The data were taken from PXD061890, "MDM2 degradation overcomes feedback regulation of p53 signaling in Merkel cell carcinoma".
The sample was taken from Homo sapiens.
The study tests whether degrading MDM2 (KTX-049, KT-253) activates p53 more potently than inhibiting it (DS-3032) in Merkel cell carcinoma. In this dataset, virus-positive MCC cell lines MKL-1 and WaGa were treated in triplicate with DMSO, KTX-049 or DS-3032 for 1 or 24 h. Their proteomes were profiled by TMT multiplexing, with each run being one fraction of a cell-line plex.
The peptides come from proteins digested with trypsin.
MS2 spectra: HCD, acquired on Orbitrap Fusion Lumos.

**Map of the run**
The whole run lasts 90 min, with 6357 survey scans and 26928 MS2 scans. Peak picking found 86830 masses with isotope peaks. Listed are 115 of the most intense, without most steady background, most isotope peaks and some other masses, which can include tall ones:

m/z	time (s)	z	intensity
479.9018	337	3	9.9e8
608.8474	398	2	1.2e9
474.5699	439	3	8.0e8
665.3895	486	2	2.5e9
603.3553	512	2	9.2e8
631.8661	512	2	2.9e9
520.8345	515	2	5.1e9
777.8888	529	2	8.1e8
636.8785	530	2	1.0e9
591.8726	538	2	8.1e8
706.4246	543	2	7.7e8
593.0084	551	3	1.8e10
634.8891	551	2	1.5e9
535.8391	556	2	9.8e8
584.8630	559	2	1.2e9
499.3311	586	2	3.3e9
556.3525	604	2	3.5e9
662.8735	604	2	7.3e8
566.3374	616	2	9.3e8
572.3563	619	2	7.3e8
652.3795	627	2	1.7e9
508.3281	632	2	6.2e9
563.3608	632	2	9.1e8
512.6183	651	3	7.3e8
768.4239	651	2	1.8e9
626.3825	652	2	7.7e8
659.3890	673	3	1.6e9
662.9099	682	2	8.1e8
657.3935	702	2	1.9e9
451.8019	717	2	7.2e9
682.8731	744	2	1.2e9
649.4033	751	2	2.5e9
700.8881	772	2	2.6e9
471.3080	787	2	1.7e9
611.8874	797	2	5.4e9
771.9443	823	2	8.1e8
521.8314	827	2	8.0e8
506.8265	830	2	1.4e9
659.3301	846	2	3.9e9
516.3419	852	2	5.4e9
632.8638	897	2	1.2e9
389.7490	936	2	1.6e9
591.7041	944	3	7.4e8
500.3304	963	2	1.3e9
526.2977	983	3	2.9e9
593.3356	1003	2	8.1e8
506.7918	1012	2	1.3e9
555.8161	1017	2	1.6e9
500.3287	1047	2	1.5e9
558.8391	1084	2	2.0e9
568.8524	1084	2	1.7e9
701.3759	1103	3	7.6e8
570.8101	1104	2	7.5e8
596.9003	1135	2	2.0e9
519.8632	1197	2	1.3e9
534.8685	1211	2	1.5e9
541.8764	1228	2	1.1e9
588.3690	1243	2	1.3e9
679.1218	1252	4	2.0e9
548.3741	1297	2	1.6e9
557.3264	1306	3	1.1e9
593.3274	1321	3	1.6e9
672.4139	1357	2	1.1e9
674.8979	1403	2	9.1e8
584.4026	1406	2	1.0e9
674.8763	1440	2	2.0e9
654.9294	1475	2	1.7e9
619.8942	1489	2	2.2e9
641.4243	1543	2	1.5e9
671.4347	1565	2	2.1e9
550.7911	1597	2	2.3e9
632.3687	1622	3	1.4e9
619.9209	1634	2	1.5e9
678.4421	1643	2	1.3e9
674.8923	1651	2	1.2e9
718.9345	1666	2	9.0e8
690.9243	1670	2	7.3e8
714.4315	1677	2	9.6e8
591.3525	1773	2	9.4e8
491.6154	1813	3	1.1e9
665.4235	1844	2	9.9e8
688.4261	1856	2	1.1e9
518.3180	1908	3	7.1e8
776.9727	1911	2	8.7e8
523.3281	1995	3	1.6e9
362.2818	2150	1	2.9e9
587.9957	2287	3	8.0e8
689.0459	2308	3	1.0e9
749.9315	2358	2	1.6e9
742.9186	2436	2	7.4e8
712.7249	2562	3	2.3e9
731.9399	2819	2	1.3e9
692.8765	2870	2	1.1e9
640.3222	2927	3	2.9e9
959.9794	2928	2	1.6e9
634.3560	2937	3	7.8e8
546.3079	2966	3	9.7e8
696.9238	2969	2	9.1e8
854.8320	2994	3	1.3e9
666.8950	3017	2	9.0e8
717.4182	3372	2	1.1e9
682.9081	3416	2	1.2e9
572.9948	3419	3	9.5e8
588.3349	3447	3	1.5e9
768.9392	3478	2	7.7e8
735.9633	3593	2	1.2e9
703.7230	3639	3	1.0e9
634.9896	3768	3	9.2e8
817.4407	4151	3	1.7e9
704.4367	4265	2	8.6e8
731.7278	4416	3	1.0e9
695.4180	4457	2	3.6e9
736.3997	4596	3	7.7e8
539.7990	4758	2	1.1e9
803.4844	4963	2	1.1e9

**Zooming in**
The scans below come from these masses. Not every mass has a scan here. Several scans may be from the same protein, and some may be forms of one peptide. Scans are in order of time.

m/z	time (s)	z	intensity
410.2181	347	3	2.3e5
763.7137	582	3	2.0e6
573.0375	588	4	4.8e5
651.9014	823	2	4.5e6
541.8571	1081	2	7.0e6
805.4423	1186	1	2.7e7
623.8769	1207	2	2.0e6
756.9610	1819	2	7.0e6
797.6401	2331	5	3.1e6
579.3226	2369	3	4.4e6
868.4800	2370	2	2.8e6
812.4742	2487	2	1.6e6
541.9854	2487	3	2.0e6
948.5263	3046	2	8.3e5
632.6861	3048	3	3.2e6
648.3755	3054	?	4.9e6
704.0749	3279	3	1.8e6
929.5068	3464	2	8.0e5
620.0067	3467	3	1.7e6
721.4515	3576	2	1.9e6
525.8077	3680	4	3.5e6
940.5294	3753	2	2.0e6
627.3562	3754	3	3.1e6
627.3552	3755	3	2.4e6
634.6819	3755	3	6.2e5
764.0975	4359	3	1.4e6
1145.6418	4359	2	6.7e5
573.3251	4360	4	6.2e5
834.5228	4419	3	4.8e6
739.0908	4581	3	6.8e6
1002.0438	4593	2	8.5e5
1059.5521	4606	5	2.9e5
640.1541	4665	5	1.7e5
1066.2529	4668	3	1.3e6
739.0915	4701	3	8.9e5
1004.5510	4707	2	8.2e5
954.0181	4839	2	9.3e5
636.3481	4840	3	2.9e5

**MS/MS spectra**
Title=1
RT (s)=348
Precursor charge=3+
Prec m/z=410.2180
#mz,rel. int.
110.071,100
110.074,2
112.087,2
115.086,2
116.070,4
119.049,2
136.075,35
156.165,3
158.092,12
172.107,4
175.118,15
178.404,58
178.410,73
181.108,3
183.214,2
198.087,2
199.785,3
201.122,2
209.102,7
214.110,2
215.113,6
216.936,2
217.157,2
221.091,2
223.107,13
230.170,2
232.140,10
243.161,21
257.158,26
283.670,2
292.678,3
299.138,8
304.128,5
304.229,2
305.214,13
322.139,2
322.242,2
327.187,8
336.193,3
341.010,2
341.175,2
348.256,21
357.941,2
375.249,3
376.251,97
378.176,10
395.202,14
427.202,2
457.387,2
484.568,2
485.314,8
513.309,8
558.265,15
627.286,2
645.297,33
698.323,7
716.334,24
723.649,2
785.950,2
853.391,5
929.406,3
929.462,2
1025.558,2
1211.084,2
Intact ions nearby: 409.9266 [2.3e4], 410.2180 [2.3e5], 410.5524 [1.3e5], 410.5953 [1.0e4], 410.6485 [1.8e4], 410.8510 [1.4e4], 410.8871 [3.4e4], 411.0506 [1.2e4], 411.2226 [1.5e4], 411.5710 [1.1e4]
Suggested sequence: [TMTpro]-AHASYYGR
Reliability: 99%
From: Isoform 8 of SUN domain-containing protein 1 (SUN1, O94901-9) (or a close relative)
Explained peaks:
ion	m/z
y(1)+	175.12
y(2)+	232.14
y(3)+	395.20
y(4)+	558.27
y(5)+	645.30
y(6)+	716.33
y(7)+	853.39
y(7)++	427.20
b(1)+	376.25
b(2)+	513.31
b(2)++	257.16
b(3)++	292.68
b(4)++	336.19
y(1)-NH3+	158.09
y(2)-NH3+	215.11
y(3)-NH3+	378.18
y(5)-H2O+	627.29
y(6)-H2O+	698.32
b(3)-H2O++	283.67
b(4)-H2O++	327.19
a(1)+	348.26
a(2)+	485.31
HA-CO internal	181.11
HA internal	209.10
YG internal	221.09
ASY-H2O internal	304.13
ASY internal	322.14
Imm-H	110.07
Imm-R-NH3	112.09
Imm-Y	136.08
tag ion	305.21

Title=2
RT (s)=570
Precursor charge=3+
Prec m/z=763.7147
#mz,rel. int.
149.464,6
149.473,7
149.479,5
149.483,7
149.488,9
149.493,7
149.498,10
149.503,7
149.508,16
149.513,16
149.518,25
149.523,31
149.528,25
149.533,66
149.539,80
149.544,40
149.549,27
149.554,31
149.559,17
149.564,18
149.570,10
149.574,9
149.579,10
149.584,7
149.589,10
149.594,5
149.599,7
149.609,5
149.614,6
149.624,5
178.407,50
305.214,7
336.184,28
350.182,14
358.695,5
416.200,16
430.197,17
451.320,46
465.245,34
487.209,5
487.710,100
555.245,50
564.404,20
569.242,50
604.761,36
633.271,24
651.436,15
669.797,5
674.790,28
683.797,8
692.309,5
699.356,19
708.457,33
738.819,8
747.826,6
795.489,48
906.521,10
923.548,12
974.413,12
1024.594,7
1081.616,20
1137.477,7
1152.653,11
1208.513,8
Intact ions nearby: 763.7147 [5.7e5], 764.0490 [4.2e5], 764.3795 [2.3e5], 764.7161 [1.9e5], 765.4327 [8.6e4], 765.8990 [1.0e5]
Suggested sequence: [TMTpro]-C[Carbamidomethyl]PHC[Carbamidomethyl]DYAGTQSGSLK[TMTpro]
Reliability: 99%
From: Zinc finger protein 219 (ZNF219, Q9P2Y4)
Explained peaks:
ion	m/z
y(1)+	451.32
y(2)+	564.40
y(3)+	651.44
y(4)+	708.46
y(5)+	795.49
y(6)+	923.55
y(7)+	1024.59
y(8)+	1081.62
y(9)+	1152.65
b(1)+	465.25
b(3)+	699.36
b(3)++	350.18
b(4)++	430.20
b(5)+	974.41
b(5)++	487.71
b(6)+	1137.48
b(6)++	569.24
b(7)+	1208.51
b(7)++	604.76
b(8)++	633.27
b(9)++	683.80
b(10)++	747.83
y(6)-NH3+	906.52
b(9)-H2O++	674.79
b(10)-H2O++	738.82
tag ion	305.21

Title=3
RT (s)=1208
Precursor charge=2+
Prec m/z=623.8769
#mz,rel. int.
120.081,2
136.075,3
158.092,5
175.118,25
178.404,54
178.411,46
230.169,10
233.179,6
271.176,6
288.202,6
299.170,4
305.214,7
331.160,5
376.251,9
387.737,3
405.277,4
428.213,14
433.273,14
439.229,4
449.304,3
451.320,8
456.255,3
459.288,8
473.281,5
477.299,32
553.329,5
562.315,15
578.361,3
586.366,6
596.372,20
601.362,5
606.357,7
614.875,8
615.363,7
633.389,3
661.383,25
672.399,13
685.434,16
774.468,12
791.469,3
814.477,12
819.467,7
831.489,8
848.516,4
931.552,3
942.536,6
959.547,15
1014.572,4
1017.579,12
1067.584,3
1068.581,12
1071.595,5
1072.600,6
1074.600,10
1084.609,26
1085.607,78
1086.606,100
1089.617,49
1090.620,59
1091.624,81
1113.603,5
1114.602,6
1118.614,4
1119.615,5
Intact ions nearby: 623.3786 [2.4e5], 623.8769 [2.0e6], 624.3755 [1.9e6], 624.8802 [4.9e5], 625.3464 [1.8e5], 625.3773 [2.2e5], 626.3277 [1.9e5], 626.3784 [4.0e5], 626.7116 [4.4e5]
Suggested sequence: [TMTpro]-QEVLGQLR
Reliability: 99%
From: E3 ubiquitin-protein ligase TRIM56 (TRIM56, Q9BRZ2)
Explained peaks:
ion	m/z
y(1)+	175.12
y(2)+	288.20
y(4)+	473.28
y(5)+	586.37
y(6)+	685.43
y(7)+	814.48
b(1)+	433.27
b(2)+	562.32
b(3)+	661.38
b(4)+	774.47
b(5)+	831.49
b(6)+	959.55
y(1)-NH3+	158.09
y(2)-NH3+	271.18
y(4)-NH3+	456.26
a(1)+	405.28
a(3)+	633.39
a(6)+	931.55
parent-H2O++	614.88
parent-NH3++	615.36
LGQ internal	299.17
tag ion	305.21

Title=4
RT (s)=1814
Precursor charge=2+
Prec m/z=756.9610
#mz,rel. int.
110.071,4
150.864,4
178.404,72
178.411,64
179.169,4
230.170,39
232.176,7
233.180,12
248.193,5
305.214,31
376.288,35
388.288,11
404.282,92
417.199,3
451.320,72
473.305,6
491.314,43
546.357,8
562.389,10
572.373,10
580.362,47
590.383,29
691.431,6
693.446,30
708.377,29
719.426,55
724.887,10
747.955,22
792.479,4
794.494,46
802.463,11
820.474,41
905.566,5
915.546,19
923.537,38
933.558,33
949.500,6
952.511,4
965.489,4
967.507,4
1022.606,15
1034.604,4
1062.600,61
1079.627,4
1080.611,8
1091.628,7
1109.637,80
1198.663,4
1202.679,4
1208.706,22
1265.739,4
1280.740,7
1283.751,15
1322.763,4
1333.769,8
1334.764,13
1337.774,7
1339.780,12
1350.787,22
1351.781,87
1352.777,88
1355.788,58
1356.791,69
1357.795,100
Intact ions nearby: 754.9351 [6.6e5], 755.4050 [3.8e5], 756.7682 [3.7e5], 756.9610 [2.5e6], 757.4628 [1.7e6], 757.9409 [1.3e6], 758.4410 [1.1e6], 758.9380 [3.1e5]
Suggested sequence: [TMTpro]-VSVETLEK[TMTpro]
Reliability: 99%
From: Protein diaphanous homolog 3 (DIAPH3, Q9NSV4)
Explained peaks:
ion	m/z
y(1)+	451.32
y(2)+	580.36
y(3)+	693.45
y(4)+	794.49
y(5)+	923.54
y(6)+	1022.61
y(7)+	1109.64
b(1)+	404.28
b(2)+	491.31
b(3)+	590.38
b(4)+	719.43
b(5)+	820.47
b(6)+	933.56
b(7)+	1062.60
y(7)-H2O+	1091.63
b(2)-H2O+	473.31
b(3)-H2O+	572.37
b(5)-H2O+	802.46
b(6)-H2O+	915.55
a(1)+	376.29
a(3)+	562.39
a(4)+	691.43
a(5)+	792.48
a(6)+	905.57
a(7)+	1034.60
parent-H2O++	747.96
SVET internal	417.20
tag ion	305.21

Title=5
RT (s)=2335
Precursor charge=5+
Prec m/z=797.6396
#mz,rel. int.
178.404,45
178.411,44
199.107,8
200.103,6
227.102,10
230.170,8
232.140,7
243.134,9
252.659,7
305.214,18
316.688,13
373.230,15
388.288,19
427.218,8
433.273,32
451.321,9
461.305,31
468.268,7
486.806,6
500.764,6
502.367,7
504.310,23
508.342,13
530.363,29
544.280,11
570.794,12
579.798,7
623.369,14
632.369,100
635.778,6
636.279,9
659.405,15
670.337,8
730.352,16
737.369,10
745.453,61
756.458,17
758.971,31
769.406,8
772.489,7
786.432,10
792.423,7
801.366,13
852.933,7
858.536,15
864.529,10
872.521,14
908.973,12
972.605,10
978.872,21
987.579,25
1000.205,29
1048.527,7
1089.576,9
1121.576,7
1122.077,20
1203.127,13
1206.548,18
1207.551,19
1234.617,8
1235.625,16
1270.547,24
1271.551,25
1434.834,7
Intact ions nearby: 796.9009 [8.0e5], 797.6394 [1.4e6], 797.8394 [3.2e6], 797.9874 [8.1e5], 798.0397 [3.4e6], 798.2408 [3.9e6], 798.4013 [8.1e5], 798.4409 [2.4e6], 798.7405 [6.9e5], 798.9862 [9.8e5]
Suggested sequence: [TMTpro]-QAQILEPK[TMTpro]PEPSLEIK[TMTpro]PEQDGM[Oxidation]EHVGR
Reliability: 90%
From: Biotin--protein ligase (HLCS, P50747)
Explained peaks:
ion	m/z
y(2)+	232.14
y(4)+	468.27
y(7)+	801.37
y(11)+	1270.55
y(11)++	635.78
y(17)++	1121.58
y(19)++	1234.62
b(1)+	433.27
b(2)+	504.31
b(3)+	632.37
b(4)+	745.45
b(5)+	858.54
b(6)+	987.58
b(8)++	758.97
y(7)-CH4SO+	737.37
y(11)-CH4SO+	1206.55
y(17)-CH4SO++	1089.58
EPSL internal	427.22
EPK[TMTpro] internal	659.41
EPK[TMTpro]P internal	756.46
LEPK[TMTpro] internal	772.49
PSLEIK[TMTpro] internal	972.61
tag ion	305.21
y(11)++ M+1	636.28
y(11)-CH4SO+ M+1	1207.55
y(11)+ M+1	1271.55

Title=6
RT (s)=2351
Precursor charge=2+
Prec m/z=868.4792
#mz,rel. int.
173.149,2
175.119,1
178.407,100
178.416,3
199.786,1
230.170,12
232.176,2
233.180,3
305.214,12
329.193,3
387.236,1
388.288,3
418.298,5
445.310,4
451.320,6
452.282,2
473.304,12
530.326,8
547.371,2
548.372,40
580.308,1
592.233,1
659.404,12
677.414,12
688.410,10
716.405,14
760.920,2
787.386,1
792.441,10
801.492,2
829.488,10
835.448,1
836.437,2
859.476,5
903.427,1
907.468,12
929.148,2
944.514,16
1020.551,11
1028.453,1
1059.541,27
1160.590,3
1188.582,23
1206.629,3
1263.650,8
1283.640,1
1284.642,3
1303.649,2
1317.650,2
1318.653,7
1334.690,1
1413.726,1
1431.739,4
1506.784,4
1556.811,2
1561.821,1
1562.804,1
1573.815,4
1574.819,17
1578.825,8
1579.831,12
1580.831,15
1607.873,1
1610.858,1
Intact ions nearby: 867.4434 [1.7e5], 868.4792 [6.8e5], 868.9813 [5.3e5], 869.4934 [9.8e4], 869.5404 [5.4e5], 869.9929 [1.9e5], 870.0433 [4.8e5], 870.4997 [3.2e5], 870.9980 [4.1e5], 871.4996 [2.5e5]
Suggested sequence: [TMTpro]-PAGWLDDEPK[TMTpro]
Reliability: 99%
From: Calmegin (CLGN, O14967)
Explained peaks:
ion	m/z
y(1)+	451.32
y(2)+	548.37
y(3)+	677.41
y(4)+	792.44
y(5)+	907.47
y(6)+	1020.55
y(7)+	1206.63
y(8)+	1263.65
y(9)+	1334.69
b(2)+	473.30
b(3)+	530.33
b(4)+	716.41
b(5)+	829.49
b(6)+	944.51
b(7)+	1059.54
b(8)+	1188.58
y(3)-H2O+	659.40
a(2)+	445.31
a(4)+	688.41
a(5)+	801.49
a(8)+	1160.59
parent-H2O++	859.48
tag ion	305.21

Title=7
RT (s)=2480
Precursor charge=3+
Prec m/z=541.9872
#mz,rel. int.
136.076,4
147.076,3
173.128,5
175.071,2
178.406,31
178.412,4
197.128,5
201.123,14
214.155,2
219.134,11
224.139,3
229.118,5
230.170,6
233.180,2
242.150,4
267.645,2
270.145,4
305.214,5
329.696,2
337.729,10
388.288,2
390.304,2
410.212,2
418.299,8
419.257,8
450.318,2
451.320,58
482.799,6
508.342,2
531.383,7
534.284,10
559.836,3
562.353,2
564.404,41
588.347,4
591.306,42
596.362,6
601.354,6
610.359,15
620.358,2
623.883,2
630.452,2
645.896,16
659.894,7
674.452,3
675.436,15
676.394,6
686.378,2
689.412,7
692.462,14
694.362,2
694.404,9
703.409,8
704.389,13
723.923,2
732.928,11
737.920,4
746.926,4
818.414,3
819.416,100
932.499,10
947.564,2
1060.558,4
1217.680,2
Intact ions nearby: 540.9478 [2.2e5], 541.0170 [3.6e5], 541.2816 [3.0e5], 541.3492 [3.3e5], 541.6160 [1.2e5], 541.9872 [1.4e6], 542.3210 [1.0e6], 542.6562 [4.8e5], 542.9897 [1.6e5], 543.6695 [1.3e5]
Suggested sequence: [TMTpro]-NDGLDIQLK[TMTpro]
Reliability: 90%
From: Protein diaphanous homolog 3 (DIAPH3, Q9NSV4)
Explained peaks:
ion	m/z
y(1)+	451.32
y(2)+	564.40
y(3)+	692.46
b(1)+	419.26
b(2)+	534.28
b(3)+	591.31
b(4)+	704.39
b(5)+	819.42
b(6)+	932.50
b(7)+	1060.56
y(3)-H2O+	674.45
y(3)-NH3+	675.44
b(4)-H2O+	686.38
a(4)+	676.39
LD-CO internal	201.12
IQ-CO internal	214.16
LD internal	229.12
IQ internal	242.15
tag ion	305.21

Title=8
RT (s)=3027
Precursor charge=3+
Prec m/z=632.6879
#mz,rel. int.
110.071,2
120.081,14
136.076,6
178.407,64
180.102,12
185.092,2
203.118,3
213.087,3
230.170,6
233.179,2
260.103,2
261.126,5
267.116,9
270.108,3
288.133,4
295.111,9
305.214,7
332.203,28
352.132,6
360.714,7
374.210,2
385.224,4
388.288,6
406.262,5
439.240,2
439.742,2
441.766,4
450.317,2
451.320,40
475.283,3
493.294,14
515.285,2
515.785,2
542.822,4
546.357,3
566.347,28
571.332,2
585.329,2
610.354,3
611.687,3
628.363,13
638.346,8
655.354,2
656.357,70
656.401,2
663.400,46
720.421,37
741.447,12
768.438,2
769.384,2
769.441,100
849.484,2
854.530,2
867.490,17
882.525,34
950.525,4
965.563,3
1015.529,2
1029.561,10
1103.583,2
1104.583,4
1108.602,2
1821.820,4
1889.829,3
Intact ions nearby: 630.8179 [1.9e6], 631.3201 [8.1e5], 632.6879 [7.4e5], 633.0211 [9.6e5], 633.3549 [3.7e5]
Suggested sequence: [TMTpro]-TSYIIM[Oxidation]FGPDK[TMTpro]
Reliability: 99%
From: Calmegin (CLGN, O14967)
Explained peaks:
ion	m/z
y(1)+	451.32
y(2)+	566.35
y(3)+	663.40
y(3)++	332.20
y(4)+	720.42
y(4)++	360.71
y(5)+	867.49
b(1)+	406.26
b(2)+	493.29
b(3)+	656.36
b(4)+	769.44
b(5)+	882.53
b(6)+	1029.56
y(5)-H2O+	849.48
y(6)-CH4SO+	950.53
b(2)-H2O+	475.28
b(3)-H2O+	638.35
b(6)-CH4SO+	965.56
a(3)+	628.36
a(4)+	741.45
a(5)+	854.53
PD-CO internal	185.09
PD internal	213.09
IM[Oxidation] internal	261.13
M[Oxidation]F-CO internal	267.12
GPD internal	270.11
M[Oxidation]F internal	295.11
M[Oxidation]FG internal	352.13
IIM[Oxidation] internal	374.21
Imm-F	120.08
Imm-Y	136.08
tag ion	305.21

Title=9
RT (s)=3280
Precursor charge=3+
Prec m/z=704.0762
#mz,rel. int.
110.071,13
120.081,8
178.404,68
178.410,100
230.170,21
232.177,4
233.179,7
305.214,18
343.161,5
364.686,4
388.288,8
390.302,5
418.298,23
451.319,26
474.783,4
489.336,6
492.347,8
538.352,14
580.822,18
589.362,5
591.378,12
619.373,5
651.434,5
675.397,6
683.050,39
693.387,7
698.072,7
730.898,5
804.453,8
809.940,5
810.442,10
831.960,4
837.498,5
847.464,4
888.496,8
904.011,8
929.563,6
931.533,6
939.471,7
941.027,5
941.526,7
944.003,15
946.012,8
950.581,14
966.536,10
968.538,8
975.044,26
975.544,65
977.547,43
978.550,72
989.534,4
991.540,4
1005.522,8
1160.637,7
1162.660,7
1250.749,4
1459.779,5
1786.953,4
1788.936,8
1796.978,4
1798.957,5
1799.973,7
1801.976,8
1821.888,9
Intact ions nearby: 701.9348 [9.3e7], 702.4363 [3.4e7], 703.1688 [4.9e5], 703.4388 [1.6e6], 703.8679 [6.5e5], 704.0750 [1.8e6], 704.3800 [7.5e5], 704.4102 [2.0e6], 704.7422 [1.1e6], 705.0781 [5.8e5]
Suggested sequence: [TMTpro]-LGW[Dioxidation]VRPDLGELSK[TMTpro]
Reliability: 90%
From: NADH dehydrogenase [ubiquinone] 1 alpha subcomplex subunit 8 (NDUFA8, P51970)
Explained peaks:
ion	m/z
y(1)+	451.32
y(2)+	538.35
y(3)+	651.43
y(5)+	837.50
y(6)+	950.58
y(8)+	1162.66
b(1)+	418.30
b(3)+	693.39
b(5)++	474.78
b(7)+	1160.64
b(7)++	580.82
b(10)+	1459.78
y(11)-NH3++	809.94
b(5)-NH3+	931.53
a(1)+	390.30
parent-H2O+++	698.07
tag ion	305.21

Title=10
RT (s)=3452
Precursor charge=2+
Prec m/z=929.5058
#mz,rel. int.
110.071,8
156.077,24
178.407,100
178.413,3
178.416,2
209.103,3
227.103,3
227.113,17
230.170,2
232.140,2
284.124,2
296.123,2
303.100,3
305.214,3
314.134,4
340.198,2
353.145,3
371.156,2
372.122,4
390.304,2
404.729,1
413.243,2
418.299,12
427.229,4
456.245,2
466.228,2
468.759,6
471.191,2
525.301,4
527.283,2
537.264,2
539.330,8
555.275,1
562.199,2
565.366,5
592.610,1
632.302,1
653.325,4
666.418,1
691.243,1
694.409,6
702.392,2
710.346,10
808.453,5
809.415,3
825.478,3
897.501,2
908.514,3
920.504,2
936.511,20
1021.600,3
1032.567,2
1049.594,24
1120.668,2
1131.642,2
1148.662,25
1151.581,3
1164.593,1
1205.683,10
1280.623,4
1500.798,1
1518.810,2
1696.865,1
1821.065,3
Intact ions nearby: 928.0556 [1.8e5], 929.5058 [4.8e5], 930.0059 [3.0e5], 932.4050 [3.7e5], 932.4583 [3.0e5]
Suggested sequence: [TMTpro]-LFENQLVGPESIAH
Reliability: 99%
From: Adipocyte plasma membrane-associated protein (APMAP, Q9HDC9)
Explained peaks:
ion	m/z
y(1)+	156.08
y(2)+	227.11
y(3)+	340.20
y(4)+	427.23
y(6)+	653.33
y(7)+	710.35
y(8)+	809.42
y(11)+	1164.59
b(1)+	418.30
b(2)+	565.37
b(3)+	694.41
b(4)+	808.45
b(5)+	936.51
b(6)+	1049.59
b(7)+	1148.66
b(8)+	1205.68
b(11)+	1518.81
y(2)-H2O+	209.10
b(6)-NH3+	1032.57
b(7)-NH3+	1131.64
b(11)-H2O+	1500.80
a(1)+	390.30
a(3)+	666.42
a(5)+	908.51
a(6)+	1021.60
a(7)+	1120.67
parent-H2O++	920.50
PE internal	227.10
GPE internal	284.12
PES-H2O internal	296.12
PES internal	314.13
GPES internal	371.16
Imm-H	110.07
tag ion	305.21

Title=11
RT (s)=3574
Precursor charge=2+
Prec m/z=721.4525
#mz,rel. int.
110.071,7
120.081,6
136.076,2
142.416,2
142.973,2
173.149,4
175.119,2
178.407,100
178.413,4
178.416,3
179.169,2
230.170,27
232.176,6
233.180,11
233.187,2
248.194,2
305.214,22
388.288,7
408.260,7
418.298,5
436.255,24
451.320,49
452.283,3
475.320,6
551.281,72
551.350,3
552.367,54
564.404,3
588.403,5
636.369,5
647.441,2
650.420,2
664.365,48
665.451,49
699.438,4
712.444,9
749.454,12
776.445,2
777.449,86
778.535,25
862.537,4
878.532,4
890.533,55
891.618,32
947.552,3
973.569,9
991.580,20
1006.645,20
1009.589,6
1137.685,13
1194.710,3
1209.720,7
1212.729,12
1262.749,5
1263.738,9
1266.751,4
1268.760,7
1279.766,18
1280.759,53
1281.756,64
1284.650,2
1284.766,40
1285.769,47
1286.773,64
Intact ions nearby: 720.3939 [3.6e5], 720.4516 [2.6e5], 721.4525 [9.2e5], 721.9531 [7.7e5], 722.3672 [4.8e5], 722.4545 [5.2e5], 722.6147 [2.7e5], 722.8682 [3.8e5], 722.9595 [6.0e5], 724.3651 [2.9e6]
Suggested sequence: [TMTpro]-MDLLLTK[TMTpro]
Reliability: 99%
From: SCY1-like protein 2 (SCYL2, Q6P3W7)
Explained peaks:
ion	m/z
y(1)+	451.32
y(2)+	552.37
y(3)+	665.45
y(4)+	778.54
y(5)+	891.62
y(6)+	1006.65
b(1)+	436.26
b(2)+	551.28
b(3)+	664.37
b(4)+	777.45
b(5)+	890.53
b(6)+	991.58
y(3)-H2O+	647.44
b(6)-H2O+	973.57
a(1)+	408.26
a(3)+	636.37
a(4)+	749.45
a(5)+	862.54
parent-H2O++	712.44
tag ion	305.21

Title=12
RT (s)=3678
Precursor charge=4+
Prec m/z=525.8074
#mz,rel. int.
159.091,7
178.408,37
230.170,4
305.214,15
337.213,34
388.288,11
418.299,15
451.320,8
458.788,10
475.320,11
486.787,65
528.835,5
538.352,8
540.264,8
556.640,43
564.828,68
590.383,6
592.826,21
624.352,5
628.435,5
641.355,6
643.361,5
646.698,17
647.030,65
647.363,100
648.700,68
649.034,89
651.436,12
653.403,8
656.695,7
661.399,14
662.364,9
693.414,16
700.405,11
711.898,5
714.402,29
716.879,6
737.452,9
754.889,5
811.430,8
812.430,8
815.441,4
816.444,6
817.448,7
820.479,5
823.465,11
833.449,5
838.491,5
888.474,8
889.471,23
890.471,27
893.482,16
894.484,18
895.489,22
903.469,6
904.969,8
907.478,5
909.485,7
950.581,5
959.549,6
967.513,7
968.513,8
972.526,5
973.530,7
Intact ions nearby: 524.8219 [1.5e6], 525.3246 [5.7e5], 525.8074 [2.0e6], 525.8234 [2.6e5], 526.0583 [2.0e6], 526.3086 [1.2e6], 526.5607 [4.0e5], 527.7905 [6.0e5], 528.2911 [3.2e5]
Relative to scan 9, the neutral mass is about 10.01 Da lighter. Recurring here: that scan's b(1)+, y(1)+, y(2)+ and y(3)+.
Suggested sequence: [TMTpro]-LGWVRPDLGELSK[TMTpro] + a sodium ion in place of a proton (+21.982 Da) (site open)
Reliability: 90%
From: NADH dehydrogenase [ubiquinone] 1 alpha subcomplex subunit 8 (NDUFA8, P51970)
Explained peaks:
ion	m/z
y(1)+	451.32
y(2)+	538.35
y(3)+	651.44
y(6)++	486.79
y(8)++	592.83
b(1)+	418.30
b(2)+	475.32
b(3)+	661.40
b(5)++	458.79
b(7)++	564.83
y(9)-NH3++	662.36
y(10)-NH3++	711.90
y(12)-NH3++	833.45
b(10)-NH3++	716.88
b(12)-H2O++	816.44
Imm-W	159.09
tag ion	305.21

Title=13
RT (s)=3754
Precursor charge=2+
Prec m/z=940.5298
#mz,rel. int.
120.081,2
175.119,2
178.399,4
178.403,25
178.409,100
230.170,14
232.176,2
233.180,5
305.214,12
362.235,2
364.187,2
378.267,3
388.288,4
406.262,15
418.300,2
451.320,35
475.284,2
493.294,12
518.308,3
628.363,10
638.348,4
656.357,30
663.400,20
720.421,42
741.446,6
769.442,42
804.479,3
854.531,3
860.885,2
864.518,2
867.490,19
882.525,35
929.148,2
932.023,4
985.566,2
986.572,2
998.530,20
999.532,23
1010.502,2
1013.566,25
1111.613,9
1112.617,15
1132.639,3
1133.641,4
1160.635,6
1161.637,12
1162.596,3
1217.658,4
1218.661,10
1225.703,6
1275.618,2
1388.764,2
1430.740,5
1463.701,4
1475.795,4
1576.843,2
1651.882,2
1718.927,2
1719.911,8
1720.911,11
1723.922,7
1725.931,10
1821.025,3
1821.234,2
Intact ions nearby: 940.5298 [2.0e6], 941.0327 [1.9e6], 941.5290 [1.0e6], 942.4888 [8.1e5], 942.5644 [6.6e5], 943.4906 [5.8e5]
Against scan 8, the neutral mass is about 16.00 Da lighter. Recurring here: scan 8's b(2)+, b(3)+, b(4)+, b(5)+, y(1)+, y(3)+, y(4)+ and y(5)+. Shifted by that mass: scan 8's b(6)+ to 1013.57.
Suggested sequence: [TMTpro]-TSYIIMFGPDK[TMTpro]
Reliability: 99%
From: Calmegin (CLGN, O14967)
Explained peaks:
ion	m/z
y(1)+	451.32
y(3)+	663.40
y(4)+	720.42
y(5)+	867.49
y(6)+	998.53
y(7)+	1111.61
b(1)+	406.26
b(2)+	493.29
b(3)+	656.36
b(4)+	769.44
b(5)+	882.53
b(6)+	1013.57
b(7)+	1160.64
b(8)+	1217.66
b(2)-H2O+	475.28
b(3)-H2O+	638.35
b(5)-H2O+	864.52
a(1)+	378.27
a(3)+	628.36
a(4)+	741.45
a(5)+	854.53
a(6)+	985.57
a(7)+	1132.64
parent-NH3++	932.02
SYI internal	364.19
Imm-F	120.08
tag ion	305.21
a(6)+ M+1	986.57
y(6)+ M+1	999.53

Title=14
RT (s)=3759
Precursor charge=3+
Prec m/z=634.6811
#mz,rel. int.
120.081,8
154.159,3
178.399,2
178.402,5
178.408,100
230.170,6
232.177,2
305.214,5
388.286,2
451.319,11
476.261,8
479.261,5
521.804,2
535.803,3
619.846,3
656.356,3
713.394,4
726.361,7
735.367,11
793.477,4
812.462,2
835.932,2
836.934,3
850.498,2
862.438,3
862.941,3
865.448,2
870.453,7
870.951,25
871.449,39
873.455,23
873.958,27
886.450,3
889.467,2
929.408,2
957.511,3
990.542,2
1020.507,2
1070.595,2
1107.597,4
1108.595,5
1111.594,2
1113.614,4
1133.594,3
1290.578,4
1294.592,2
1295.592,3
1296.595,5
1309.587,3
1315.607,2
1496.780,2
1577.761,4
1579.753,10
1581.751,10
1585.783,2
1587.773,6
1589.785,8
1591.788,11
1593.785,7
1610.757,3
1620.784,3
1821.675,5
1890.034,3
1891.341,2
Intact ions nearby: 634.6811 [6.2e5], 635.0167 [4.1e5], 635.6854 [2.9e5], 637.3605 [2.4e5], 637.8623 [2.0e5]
Suggested sequence: [TMTpro]-TSYIIMFGPDK[TMTpro] with a sodium ion in place of a proton (+21.982 Da); the site is not settled
Reliability: 45%
From: Calmegin (CLGN, O14967), if the peptide is right
Explained peaks:
ion	m/z
y(1)+	451.32
y(5)+	889.47
y(6)+	1020.51
y(7)+	1133.59
y(10)+	1496.78
b(3)+	656.36
Imm-F	120.08
tag ion	305.21

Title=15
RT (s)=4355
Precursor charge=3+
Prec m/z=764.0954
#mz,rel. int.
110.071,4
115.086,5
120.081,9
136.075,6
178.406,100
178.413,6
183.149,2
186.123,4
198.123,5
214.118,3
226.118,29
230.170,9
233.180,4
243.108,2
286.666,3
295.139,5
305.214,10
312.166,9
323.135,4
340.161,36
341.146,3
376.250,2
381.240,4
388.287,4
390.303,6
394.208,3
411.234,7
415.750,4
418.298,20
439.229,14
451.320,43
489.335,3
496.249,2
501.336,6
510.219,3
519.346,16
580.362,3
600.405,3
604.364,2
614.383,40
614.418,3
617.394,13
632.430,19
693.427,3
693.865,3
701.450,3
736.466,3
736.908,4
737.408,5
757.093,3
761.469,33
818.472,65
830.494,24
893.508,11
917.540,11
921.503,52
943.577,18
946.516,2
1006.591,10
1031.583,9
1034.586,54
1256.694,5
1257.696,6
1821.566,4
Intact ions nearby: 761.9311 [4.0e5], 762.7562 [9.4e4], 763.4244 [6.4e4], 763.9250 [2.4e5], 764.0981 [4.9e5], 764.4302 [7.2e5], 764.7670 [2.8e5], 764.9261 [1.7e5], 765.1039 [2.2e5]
Suggested sequence: [TMTpro]-ITLEC[Carbamidomethyl]LPQNVGFYK[TMTpro]
Reliability: 99%
From: Glucosamine 6-phosphate N-acetyltransferase (GNPNAT1, Q96EK6)
Explained peaks:
ion	m/z
y(1)+	451.32
y(2)+	614.38
y(4)+	818.47
y(5)+	917.54
y(6)+	1031.58
y(8)+	1256.69
b(1)+	418.30
b(2)+	519.35
b(3)+	632.43
b(4)+	761.47
b(5)+	921.50
b(6)+	1034.59
b(2)-H2O+	501.34
b(3)-H2O+	614.42
a(1)+	390.30
a(5)+	893.51
a(6)+	1006.59
NV-CO internal	186.12
PQ-CO internal	198.12
NV internal	214.12
PQ internal	226.12
QN internal	243.11
PQN internal	340.16
PQNV internal	439.23
PQNVG internal	496.25
Imm-F	120.08
Imm-Y	136.08
tag ion	305.21
y(8)+ M+1	1257.70

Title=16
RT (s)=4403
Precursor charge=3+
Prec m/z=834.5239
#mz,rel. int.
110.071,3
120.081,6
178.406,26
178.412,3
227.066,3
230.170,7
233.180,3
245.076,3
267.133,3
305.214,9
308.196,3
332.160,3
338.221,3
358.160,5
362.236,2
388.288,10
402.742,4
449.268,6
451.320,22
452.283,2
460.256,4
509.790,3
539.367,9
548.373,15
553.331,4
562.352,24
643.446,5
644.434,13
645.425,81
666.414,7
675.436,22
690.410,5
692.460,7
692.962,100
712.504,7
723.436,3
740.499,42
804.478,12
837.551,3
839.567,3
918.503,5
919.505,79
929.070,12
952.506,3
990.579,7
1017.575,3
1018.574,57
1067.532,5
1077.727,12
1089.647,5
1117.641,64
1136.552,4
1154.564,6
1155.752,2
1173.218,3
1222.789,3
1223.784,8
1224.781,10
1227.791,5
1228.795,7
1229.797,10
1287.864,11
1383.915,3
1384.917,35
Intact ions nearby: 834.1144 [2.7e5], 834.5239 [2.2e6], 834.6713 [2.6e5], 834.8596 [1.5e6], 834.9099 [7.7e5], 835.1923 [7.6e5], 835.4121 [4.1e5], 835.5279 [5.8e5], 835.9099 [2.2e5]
Suggested sequence: [TMTpro]-GSLLEDVVPPIK[TMTpro]PPK[TMTpro]
Reliability: 99%
From: Calmegin (CLGN, O14967)
Explained peaks:
ion	m/z
y(1)+	451.32
y(2)+	548.37
y(3)+	645.43
y(4)+	1077.73
y(4)++	539.37
y(6)+	1287.86
y(6)++	644.43
y(7)+	1384.92
y(7)++	692.96
b(1)+	362.24
b(2)+	449.27
b(3)+	562.35
b(4)+	675.44
b(5)+	804.48
b(6)+	919.51
b(7)+	1018.57
b(8)+	1117.64
b(12)++	929.07
a(7)+	990.58
a(8)+	1089.65
ED-H2O internal	227.07
ED internal	245.08
PPI internal	308.20
LED internal	358.16
PIK[TMTpro] internal	643.45
PPIK[TMTpro] internal	740.50
PPIK[TMTpro]P internal	837.55
tag ion	305.21

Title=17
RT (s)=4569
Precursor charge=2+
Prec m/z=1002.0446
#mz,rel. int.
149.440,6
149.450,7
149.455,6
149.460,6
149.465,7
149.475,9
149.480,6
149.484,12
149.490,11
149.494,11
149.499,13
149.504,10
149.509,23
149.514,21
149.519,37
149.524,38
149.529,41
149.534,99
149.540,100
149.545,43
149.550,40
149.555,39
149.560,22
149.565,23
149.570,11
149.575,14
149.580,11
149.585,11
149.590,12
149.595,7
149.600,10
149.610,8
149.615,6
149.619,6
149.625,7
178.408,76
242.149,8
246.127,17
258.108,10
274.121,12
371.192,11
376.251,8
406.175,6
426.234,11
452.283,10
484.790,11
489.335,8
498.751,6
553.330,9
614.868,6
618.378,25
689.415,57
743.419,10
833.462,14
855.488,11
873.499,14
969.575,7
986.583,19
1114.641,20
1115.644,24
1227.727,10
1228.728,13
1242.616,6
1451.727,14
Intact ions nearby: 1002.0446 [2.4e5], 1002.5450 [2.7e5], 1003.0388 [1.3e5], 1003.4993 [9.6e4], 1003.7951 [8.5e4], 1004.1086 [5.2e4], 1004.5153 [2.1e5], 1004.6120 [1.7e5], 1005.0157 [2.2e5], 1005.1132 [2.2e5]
Suggested sequence: [TMTpro]-ALEAPSIQIQELC[Carbamidomethyl]LN
Reliability: 99%
From: SCY1-like protein 2 (SCYL2, Q6P3W7)
Explained peaks:
ion	m/z
y(3)+	406.18
b(1)+	376.25
b(2)+	489.34
b(3)+	618.38
b(4)+	689.42
b(6)+	873.50
b(7)+	986.58
b(8)+	1114.64
b(9)+	1227.73
b(6)-H2O+	855.49
b(8)+ M+1	1115.64
b(9)+ M+1	1228.73

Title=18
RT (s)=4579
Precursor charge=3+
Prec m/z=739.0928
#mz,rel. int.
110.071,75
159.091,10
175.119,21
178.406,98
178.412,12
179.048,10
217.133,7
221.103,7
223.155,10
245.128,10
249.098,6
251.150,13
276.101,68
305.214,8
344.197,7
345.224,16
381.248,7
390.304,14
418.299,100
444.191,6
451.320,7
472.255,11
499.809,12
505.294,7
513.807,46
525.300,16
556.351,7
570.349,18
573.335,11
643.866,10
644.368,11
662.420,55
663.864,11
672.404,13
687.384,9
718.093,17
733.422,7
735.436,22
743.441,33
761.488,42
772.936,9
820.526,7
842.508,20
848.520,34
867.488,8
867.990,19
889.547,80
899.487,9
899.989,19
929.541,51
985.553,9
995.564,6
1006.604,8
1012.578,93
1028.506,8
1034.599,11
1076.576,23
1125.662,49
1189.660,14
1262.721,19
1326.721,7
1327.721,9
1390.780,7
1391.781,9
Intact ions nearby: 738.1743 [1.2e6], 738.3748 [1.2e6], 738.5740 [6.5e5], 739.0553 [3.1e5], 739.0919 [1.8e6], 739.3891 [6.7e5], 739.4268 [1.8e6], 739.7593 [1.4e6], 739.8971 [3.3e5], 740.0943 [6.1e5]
Suggested sequence: [TMTpro]-IPFVQHLM[Oxidation]SVAVVEAVR
Reliability: 99%
From: Biotin--protein ligase (HLCS, P50747)
Explained peaks:
ion	m/z
y(1)+	175.12
y(3)+	345.22
y(5)+	573.34
y(6)+	672.40
y(7)+	743.44
y(8)+	842.51
y(9)+	929.54
y(10)+	1076.58
y(11)+	1189.66
y(12)+	1326.72
y(12)++	663.86
y(16)++	899.49
b(1)+	418.30
b(3)+	662.42
b(4)+	761.49
b(5)+	889.55
b(6)++	513.81
b(7)++	570.35
b(8)++	643.87
b(9)++	687.38
y(10)-CH4SO+	1012.58
y(11)-CH4SO+	1125.66
y(12)-CH4SO+	1262.72
y(13)-CH4SO+	1390.78
y(16)-CH4SO++	867.49
b(6)-NH3++	505.29
a(1)+	390.30
parent-NH3+++	733.42
PF-CO internal	217.13
HL-CO internal	223.16
PF internal	245.13
HL internal	251.15
PFV internal	344.20
PFVQ internal	472.26
Imm-H	110.07
tag ion	305.21
b(8)++ M+1	644.37
y(12)+ M+1	1327.72
y(13)-CH4SO+ M+1	1391.78

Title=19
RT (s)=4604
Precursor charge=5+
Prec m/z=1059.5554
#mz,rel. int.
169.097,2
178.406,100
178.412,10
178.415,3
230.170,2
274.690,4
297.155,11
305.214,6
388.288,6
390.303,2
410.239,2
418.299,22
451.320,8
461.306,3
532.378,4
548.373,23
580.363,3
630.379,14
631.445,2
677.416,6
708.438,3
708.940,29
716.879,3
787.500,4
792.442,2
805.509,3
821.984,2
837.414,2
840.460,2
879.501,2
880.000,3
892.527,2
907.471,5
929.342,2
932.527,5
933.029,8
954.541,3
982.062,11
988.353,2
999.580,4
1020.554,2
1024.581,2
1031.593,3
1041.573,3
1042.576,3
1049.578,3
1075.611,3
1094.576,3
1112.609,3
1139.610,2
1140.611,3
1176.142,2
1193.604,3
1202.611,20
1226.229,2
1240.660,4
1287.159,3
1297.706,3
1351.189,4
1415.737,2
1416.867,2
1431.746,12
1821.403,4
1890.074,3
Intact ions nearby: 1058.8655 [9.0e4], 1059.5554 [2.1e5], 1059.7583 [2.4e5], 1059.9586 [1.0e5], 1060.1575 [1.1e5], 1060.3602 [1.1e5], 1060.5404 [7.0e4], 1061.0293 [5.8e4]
Against scan 6, the neutral mass is about 3557.80 Da heavier. Shared peaks include scan 6's y(1)+, y(2)+, y(3)+, y(4)+, y(5)+ and y(6)+.
Suggested sequence: [TMTpro]-IPDPSAVK[TMTpro]PEDWDESEPAQ[Deamidated]IEDSSVVK[TMTpro]PAGWLDDEPK[TMTpro]
Reliability: 75%
Also possible: [TMTpro]-IPDPSAVK[TMTpro]PEDWDESEPAQIEDSSVVK[TMTpro]PAGWLDDEPK[TMTpro] picked at isotope +1 (15%)
Deamidation and a 13C precursor both add about 1 Da.
From: Calmegin (CLGN, O14967)
Explained peaks (first sequence):
ion	m/z
y(1)+	451.32
y(2)+	548.37
y(2)++	274.69
y(3)+	677.42
y(4)+	792.44
y(5)+	907.47
y(6)+	1020.55
y(10)+	1431.75
y(11)++	932.53
y(12)++	982.06
y(13)++	1031.59
y(16)++	1176.14
y(17)++	1240.66
b(1)+	418.30
b(3)+	630.38
b(8)+	1416.87
b(8)++	708.94
b(10)++	821.98
b(11)++	879.50
b(14)++	1094.58
b(16)++	1202.61
b(19)++	1351.19
b(16)-H2O++	1193.60
a(1)+	390.30
PA internal	169.10
VK[TMTpro] internal	532.38
VVK[TMTpro] internal	631.45
PSAVK[TMTpro] internal	787.50
tag ion	305.21
b(11)++ M+1	880.00
y(11)++ M+1	933.03

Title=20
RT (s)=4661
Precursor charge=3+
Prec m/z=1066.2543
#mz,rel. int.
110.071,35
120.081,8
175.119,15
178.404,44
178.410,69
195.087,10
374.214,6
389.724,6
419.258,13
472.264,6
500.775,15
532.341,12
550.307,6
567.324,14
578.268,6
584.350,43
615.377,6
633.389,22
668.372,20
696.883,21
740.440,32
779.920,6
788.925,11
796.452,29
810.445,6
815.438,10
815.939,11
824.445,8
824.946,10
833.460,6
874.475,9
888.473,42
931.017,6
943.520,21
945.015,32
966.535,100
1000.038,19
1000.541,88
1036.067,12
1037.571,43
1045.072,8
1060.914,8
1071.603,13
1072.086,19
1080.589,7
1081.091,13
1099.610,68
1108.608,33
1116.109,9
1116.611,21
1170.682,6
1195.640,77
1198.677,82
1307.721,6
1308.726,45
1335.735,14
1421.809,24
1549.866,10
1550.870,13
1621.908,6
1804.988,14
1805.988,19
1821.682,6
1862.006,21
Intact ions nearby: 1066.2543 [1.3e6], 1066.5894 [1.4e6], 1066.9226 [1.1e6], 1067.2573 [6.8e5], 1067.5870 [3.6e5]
Suggested sequence: [TMTpro]-NLTYFGVVHGPSAQLLSAAPEGVPLAQR
Reliability: 99%
From: WD repeat-containing protein 54 (WDR54, Q9H977)
Explained peaks:
ion	m/z
y(1)+	175.12
y(3)+	374.21
y(5)+	584.35
y(7)+	740.44
y(9)+	966.54
y(10)+	1037.57
y(11)+	1108.61
y(12)+	1195.64
y(13)+	1308.73
y(14)+	1421.81
y(15)+	1549.87
y(18)+	1804.99
y(19)+	1862.01
y(20)++	1000.04
b(1)+	419.26
b(2)+	532.34
b(3)+	633.39
b(4)+	796.45
b(5)+	943.52
b(6)+	1000.54
b(7)+	1099.61
b(8)+	1198.68
b(9)+	1335.74
b(9)++	668.37
b(10)++	696.88
b(12)++	788.93
b(13)++	824.45
b(14)++	888.47
b(15)++	945.02
b(17)++	1045.07
b(18)++	1080.59
b(19)++	1116.11
y(5)-NH3+	567.32
b(3)-H2O+	615.38
b(12)-H2O++	779.92
b(13)-H2O++	815.44
b(17)-H2O++	1036.07
b(18)-NH3++	1072.09
a(8)+	1170.68
HG internal	195.09
Imm-H	110.07
Imm-F	120.08
b(13)-H2O++ M+1	815.94
b(13)++ M+1	824.95
b(18)++ M+1	1081.09
b(19)++ M+1	1116.61
y(15)+ M+1	1550.87
y(18)+ M+1	1805.99

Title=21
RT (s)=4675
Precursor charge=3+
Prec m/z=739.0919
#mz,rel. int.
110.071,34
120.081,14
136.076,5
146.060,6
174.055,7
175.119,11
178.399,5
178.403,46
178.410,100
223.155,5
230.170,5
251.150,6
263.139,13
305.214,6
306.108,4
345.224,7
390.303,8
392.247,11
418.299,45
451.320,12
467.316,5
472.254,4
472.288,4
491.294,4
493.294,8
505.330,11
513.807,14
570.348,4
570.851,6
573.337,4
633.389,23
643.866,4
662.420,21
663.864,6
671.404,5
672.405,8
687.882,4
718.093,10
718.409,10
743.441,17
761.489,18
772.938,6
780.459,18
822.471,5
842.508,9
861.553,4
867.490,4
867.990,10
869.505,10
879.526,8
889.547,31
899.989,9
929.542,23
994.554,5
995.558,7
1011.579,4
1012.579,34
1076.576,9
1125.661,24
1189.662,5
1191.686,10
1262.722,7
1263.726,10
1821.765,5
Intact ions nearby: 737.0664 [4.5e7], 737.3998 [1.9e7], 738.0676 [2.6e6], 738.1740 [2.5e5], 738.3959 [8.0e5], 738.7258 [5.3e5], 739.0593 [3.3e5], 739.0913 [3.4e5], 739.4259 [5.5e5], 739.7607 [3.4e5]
The same precursor as scan 18, but 2 min later. Recurring here: scan 18's y(5)+, y(6)+, y(7)+, y(8)+, y(9)+, y(10)+, y(11)+ and y(12)++.
Suggested sequence: [TMTpro]-IPFVQHLM[Oxidation]SVAVVEAVR
Reliability: 99%
From: Biotin--protein ligase (HLCS, P50747)
Explained peaks:
ion	m/z
y(1)+	175.12
y(3)+	345.22
y(5)+	573.34
y(6)+	672.41
y(7)+	743.44
y(8)+	842.51
y(9)+	929.54
y(10)+	1076.58
y(11)+	1189.66
y(12)++	663.86
b(1)+	418.30
b(3)+	662.42
b(4)+	761.49
b(5)+	889.55
b(6)++	513.81
b(7)++	570.35
b(8)++	643.87
y(10)-CH4SO+	1012.58
y(11)-CH4SO+	1125.66
y(12)-CH4SO+	1262.72
a(1)+	390.30
a(5)+	861.55
HL-CO internal	223.16
HL internal	251.15
PFVQ internal	472.25
Imm-H	110.07
Imm-F	120.08
tag ion	305.21
y(12)-CH4SO+ M+1	1263.73

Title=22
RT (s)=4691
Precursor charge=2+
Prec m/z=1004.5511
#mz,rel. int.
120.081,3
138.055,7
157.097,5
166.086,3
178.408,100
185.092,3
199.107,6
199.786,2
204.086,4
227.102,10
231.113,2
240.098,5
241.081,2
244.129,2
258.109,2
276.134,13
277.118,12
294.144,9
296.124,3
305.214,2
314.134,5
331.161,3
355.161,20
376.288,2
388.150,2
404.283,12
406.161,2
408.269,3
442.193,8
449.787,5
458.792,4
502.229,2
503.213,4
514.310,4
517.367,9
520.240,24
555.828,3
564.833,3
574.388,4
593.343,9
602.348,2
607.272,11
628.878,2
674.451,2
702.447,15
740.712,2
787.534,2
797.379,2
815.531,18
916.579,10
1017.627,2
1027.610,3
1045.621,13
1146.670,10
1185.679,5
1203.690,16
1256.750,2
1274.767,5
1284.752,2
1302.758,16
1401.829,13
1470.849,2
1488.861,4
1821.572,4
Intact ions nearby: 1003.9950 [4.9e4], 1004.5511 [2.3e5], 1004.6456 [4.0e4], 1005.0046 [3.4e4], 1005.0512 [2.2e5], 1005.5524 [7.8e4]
Suggested sequence: [TMTpro]-VLGQLTETGVVSPEQF
Reliability: 99%
From: Glucosamine 6-phosphate N-acetyltransferase (GNPNAT1, Q96EK6)
Explained peaks:
ion	m/z
y(1)+	166.09
y(2)+	294.14
y(4)+	520.24
y(5)+	607.27
b(1)+	404.28
b(2)+	517.37
b(3)+	574.39
b(4)+	702.45
b(5)+	815.53
b(6)+	916.58
b(7)+	1045.62
b(8)+	1146.67
b(9)+	1203.69
b(10)+	1302.76
b(11)+	1401.83
b(12)+	1488.86
y(2)-H2O+	276.13
y(2)-NH3+	277.12
y(3)-NH3+	406.16
y(4)-H2O+	502.23
y(4)-NH3+	503.21
b(7)-H2O+	1027.61
b(9)-H2O+	1185.68
b(10)-H2O+	1284.75
b(12)-H2O+	1470.85
a(1)+	376.29
a(4)+	674.45
a(5)+	787.53
a(7)+	1017.63
a(10)+	1274.77
GV internal	157.10
SP internal	185.09
PE-CO internal	199.11
PE internal	227.10
EQ-H2O internal	240.10
EQ internal	258.11
SPE-H2O internal	296.12
SPE internal	314.13
PEQ internal	355.16
SPEQ internal	442.19
Imm-F	120.08
tag ion	305.21

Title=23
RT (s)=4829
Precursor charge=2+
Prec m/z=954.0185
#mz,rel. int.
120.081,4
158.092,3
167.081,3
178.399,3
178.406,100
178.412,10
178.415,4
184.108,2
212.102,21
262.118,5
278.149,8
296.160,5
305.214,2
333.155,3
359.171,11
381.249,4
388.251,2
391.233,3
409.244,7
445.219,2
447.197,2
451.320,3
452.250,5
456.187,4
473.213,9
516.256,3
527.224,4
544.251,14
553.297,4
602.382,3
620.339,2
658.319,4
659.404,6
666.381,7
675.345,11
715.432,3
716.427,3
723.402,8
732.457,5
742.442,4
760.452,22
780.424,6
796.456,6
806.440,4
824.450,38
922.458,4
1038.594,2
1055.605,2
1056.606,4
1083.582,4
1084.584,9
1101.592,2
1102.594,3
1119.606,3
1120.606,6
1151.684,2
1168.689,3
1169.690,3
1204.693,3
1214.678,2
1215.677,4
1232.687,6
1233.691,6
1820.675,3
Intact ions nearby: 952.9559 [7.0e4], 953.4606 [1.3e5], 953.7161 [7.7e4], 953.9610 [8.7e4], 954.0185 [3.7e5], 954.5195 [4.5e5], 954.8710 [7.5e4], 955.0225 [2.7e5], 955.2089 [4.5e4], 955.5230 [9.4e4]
Suggested sequence: [TMTpro]-M[Oxidation]TLGTPPTLPNFNAL
Reliability: 99%
From: SCY1-like protein 2 (SCYL2, Q6P3W7)
Explained peaks:
ion	m/z
y(6)+	675.35
y(10)+	1083.58
b(1)+	452.25
b(2)+	553.30
b(3)+	666.38
b(4)+	723.40
b(5)+	824.45
b(8)+	1119.61
b(9)+	1232.69
y(6)-NH3+	658.32
b(3)-CH4SO+	602.38
b(4)-CH4SO+	659.40
b(5)-CH4SO+	760.45
b(5)-H2O+	806.44
b(8)-CH4SO+	1055.61
b(8)-H2O+	1101.59
b(9)-CH4SO+	1168.69
b(9)-H2O+	1214.68
a(5)+	796.46
a(9)+	1204.69
TPP-H2O internal	278.15
TPP internal	296.16
FNA internal	333.16
PNF internal	359.17
PPTL internal	409.24
NFNA internal	447.20
PNFN internal	473.21
PNFNA internal	544.25
PPTLPN internal	620.34
Imm-F	120.08
tag ion	305.21
b(8)-H2O+ M+1	1102.59
b(9)-CH4SO+ M+1	1169.69
b(9)+ M+1	1233.69

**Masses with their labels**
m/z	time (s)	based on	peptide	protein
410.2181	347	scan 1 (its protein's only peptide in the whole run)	[TMTpro]-AHASYYGR	SUN1 (or a close relative) (rests on one peptide)
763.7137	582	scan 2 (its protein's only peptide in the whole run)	[TMTpro]-C[Carbamidomethyl]PHC[Carbamidomethyl]DYAGTQSGSLK[TMTpro]	ZNF219 (rests on one peptide)
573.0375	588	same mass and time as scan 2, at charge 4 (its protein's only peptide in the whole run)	[TMTpro]-C[Carbamidomethyl]PHC[Carbamidomethyl]DYAGTQSGSLK[TMTpro]	ZNF219 (rests on one peptide)
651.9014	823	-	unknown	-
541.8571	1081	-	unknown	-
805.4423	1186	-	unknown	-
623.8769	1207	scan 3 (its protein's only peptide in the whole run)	[TMTpro]-QEVLGQLR	TRIM56 (rests on one peptide)
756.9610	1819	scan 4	[TMTpro]-VSVETLEK[TMTpro]	DIAPH3
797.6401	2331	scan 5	[TMTpro]-QAQILEPK[TMTpro]PEPSLEIK[TMTpro]PEQDGM[Oxidation]EHVGR	HLCS
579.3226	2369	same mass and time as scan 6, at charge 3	[TMTpro]-PAGWLDDEPK[TMTpro]	CLGN
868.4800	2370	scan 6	[TMTpro]-PAGWLDDEPK[TMTpro]	CLGN
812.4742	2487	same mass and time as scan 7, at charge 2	[TMTpro]-NDGLDIQLK[TMTpro]	DIAPH3
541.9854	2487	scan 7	[TMTpro]-NDGLDIQLK[TMTpro]	DIAPH3
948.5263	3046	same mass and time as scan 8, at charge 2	[TMTpro]-TSYIIM[Oxidation]FGPDK[TMTpro]	CLGN
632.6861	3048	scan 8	[TMTpro]-TSYIIM[Oxidation]FGPDK[TMTpro]	CLGN
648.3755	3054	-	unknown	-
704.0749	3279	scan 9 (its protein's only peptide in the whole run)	[TMTpro]-LGW[Dioxidation]VRPDLGELSK[TMTpro]	NDUFA8 (rests on one peptide)
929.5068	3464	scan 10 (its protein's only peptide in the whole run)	[TMTpro]-LFENQLVGPESIAH	APMAP (rests on one peptide)
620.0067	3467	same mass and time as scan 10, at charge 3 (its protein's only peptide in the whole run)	[TMTpro]-LFENQLVGPESIAH	APMAP (rests on one peptide)
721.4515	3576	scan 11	[TMTpro]-MDLLLTK[TMTpro]	SCYL2
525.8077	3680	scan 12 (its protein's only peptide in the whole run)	[TMTpro]-LGWVRPDLGELSK[TMTpro] + a sodium ion in place of a proton (+21.982 Da) (site open)	NDUFA8 (rests on one peptide)
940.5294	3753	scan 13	[TMTpro]-TSYIIMFGPDK[TMTpro]	CLGN
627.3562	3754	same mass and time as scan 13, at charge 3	[TMTpro]-TSYIIMFGPDK[TMTpro]	CLGN
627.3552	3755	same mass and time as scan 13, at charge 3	[TMTpro]-TSYIIMFGPDK[TMTpro]	CLGN
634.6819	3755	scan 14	[TMTpro]-TSYIIMFGPDK[TMTpro] with a sodium ion in place of a proton (+21.982 Da) (unlocalised) (only a guess)	CLGN, if the peptide is right
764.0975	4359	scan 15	[TMTpro]-ITLEC[Carbamidomethyl]LPQNVGFYK[TMTpro]	GNPNAT1
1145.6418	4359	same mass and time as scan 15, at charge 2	[TMTpro]-ITLEC[Carbamidomethyl]LPQNVGFYK[TMTpro]	GNPNAT1
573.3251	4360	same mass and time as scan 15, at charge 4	[TMTpro]-ITLEC[Carbamidomethyl]LPQNVGFYK[TMTpro]	GNPNAT1
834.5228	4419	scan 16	[TMTpro]-GSLLEDVVPPIK[TMTpro]PPK[TMTpro]	CLGN
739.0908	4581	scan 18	[TMTpro]-IPFVQHLM[Oxidation]SVAVVEAVR	HLCS
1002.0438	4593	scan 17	[TMTpro]-ALEAPSIQIQELC[Carbamidomethyl]LN	SCYL2
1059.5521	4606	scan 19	[TMTpro]-IPDPSAVK[TMTpro]PEDWDESEPAQ[Deamidated]IEDSSVVK[TMTpro]PAGWLDDEPK[TMTpro] (uncertain)	CLGN
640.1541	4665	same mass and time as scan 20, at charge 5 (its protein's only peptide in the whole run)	[TMTpro]-NLTYFGVVHGPSAQLLSAAPEGVPLAQR	WDR54 (rests on one peptide)
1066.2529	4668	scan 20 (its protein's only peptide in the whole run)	[TMTpro]-NLTYFGVVHGPSAQLLSAAPEGVPLAQR	WDR54 (rests on one peptide)
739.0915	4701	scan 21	[TMTpro]-IPFVQHLM[Oxidation]SVAVVEAVR	HLCS
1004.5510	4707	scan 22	[TMTpro]-VLGQLTETGVVSPEQF	GNPNAT1
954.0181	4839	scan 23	[TMTpro]-M[Oxidation]TLGTPPTLPNFNAL	SCYL2
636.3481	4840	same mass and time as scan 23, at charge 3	[TMTpro]-M[Oxidation]TLGTPPTLPNFNAL	SCYL2

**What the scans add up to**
- Scans 4 and 7: 2 peptides of Protein diaphanous homolog 3 (DIAPH3, Q9NSV4). These scans cover residues 382-390 and 913-920 of its 1193 residues.
- Scans 5, 18 and 21: 2 peptides of Biotin--protein ligase (HLCS, P50747). These scans cover residues 37-63 and 538-554 of its 726 residues.
- Scans 6, 8, 13, 16 and 19: 4 peptides of Calmegin (CLGN, O14967). These scans cover residues 174-184, 251-265 and 284-320 of its 610 residues. Scan 14 may belong here too.
- Scans 11, 17 and 23: 3 peptides of SCY1-like protein 2 (SCYL2, Q6P3W7). These scans cover residues 433-439, 456-470 and 806-820 of its 929 residues.
- Scans 15 and 22: 2 peptides of Glucosamine 6-phosphate N-acetyltransferase (GNPNAT1, Q96EK6). These scans cover residues 56-71 and 153-166 of its 184 residues.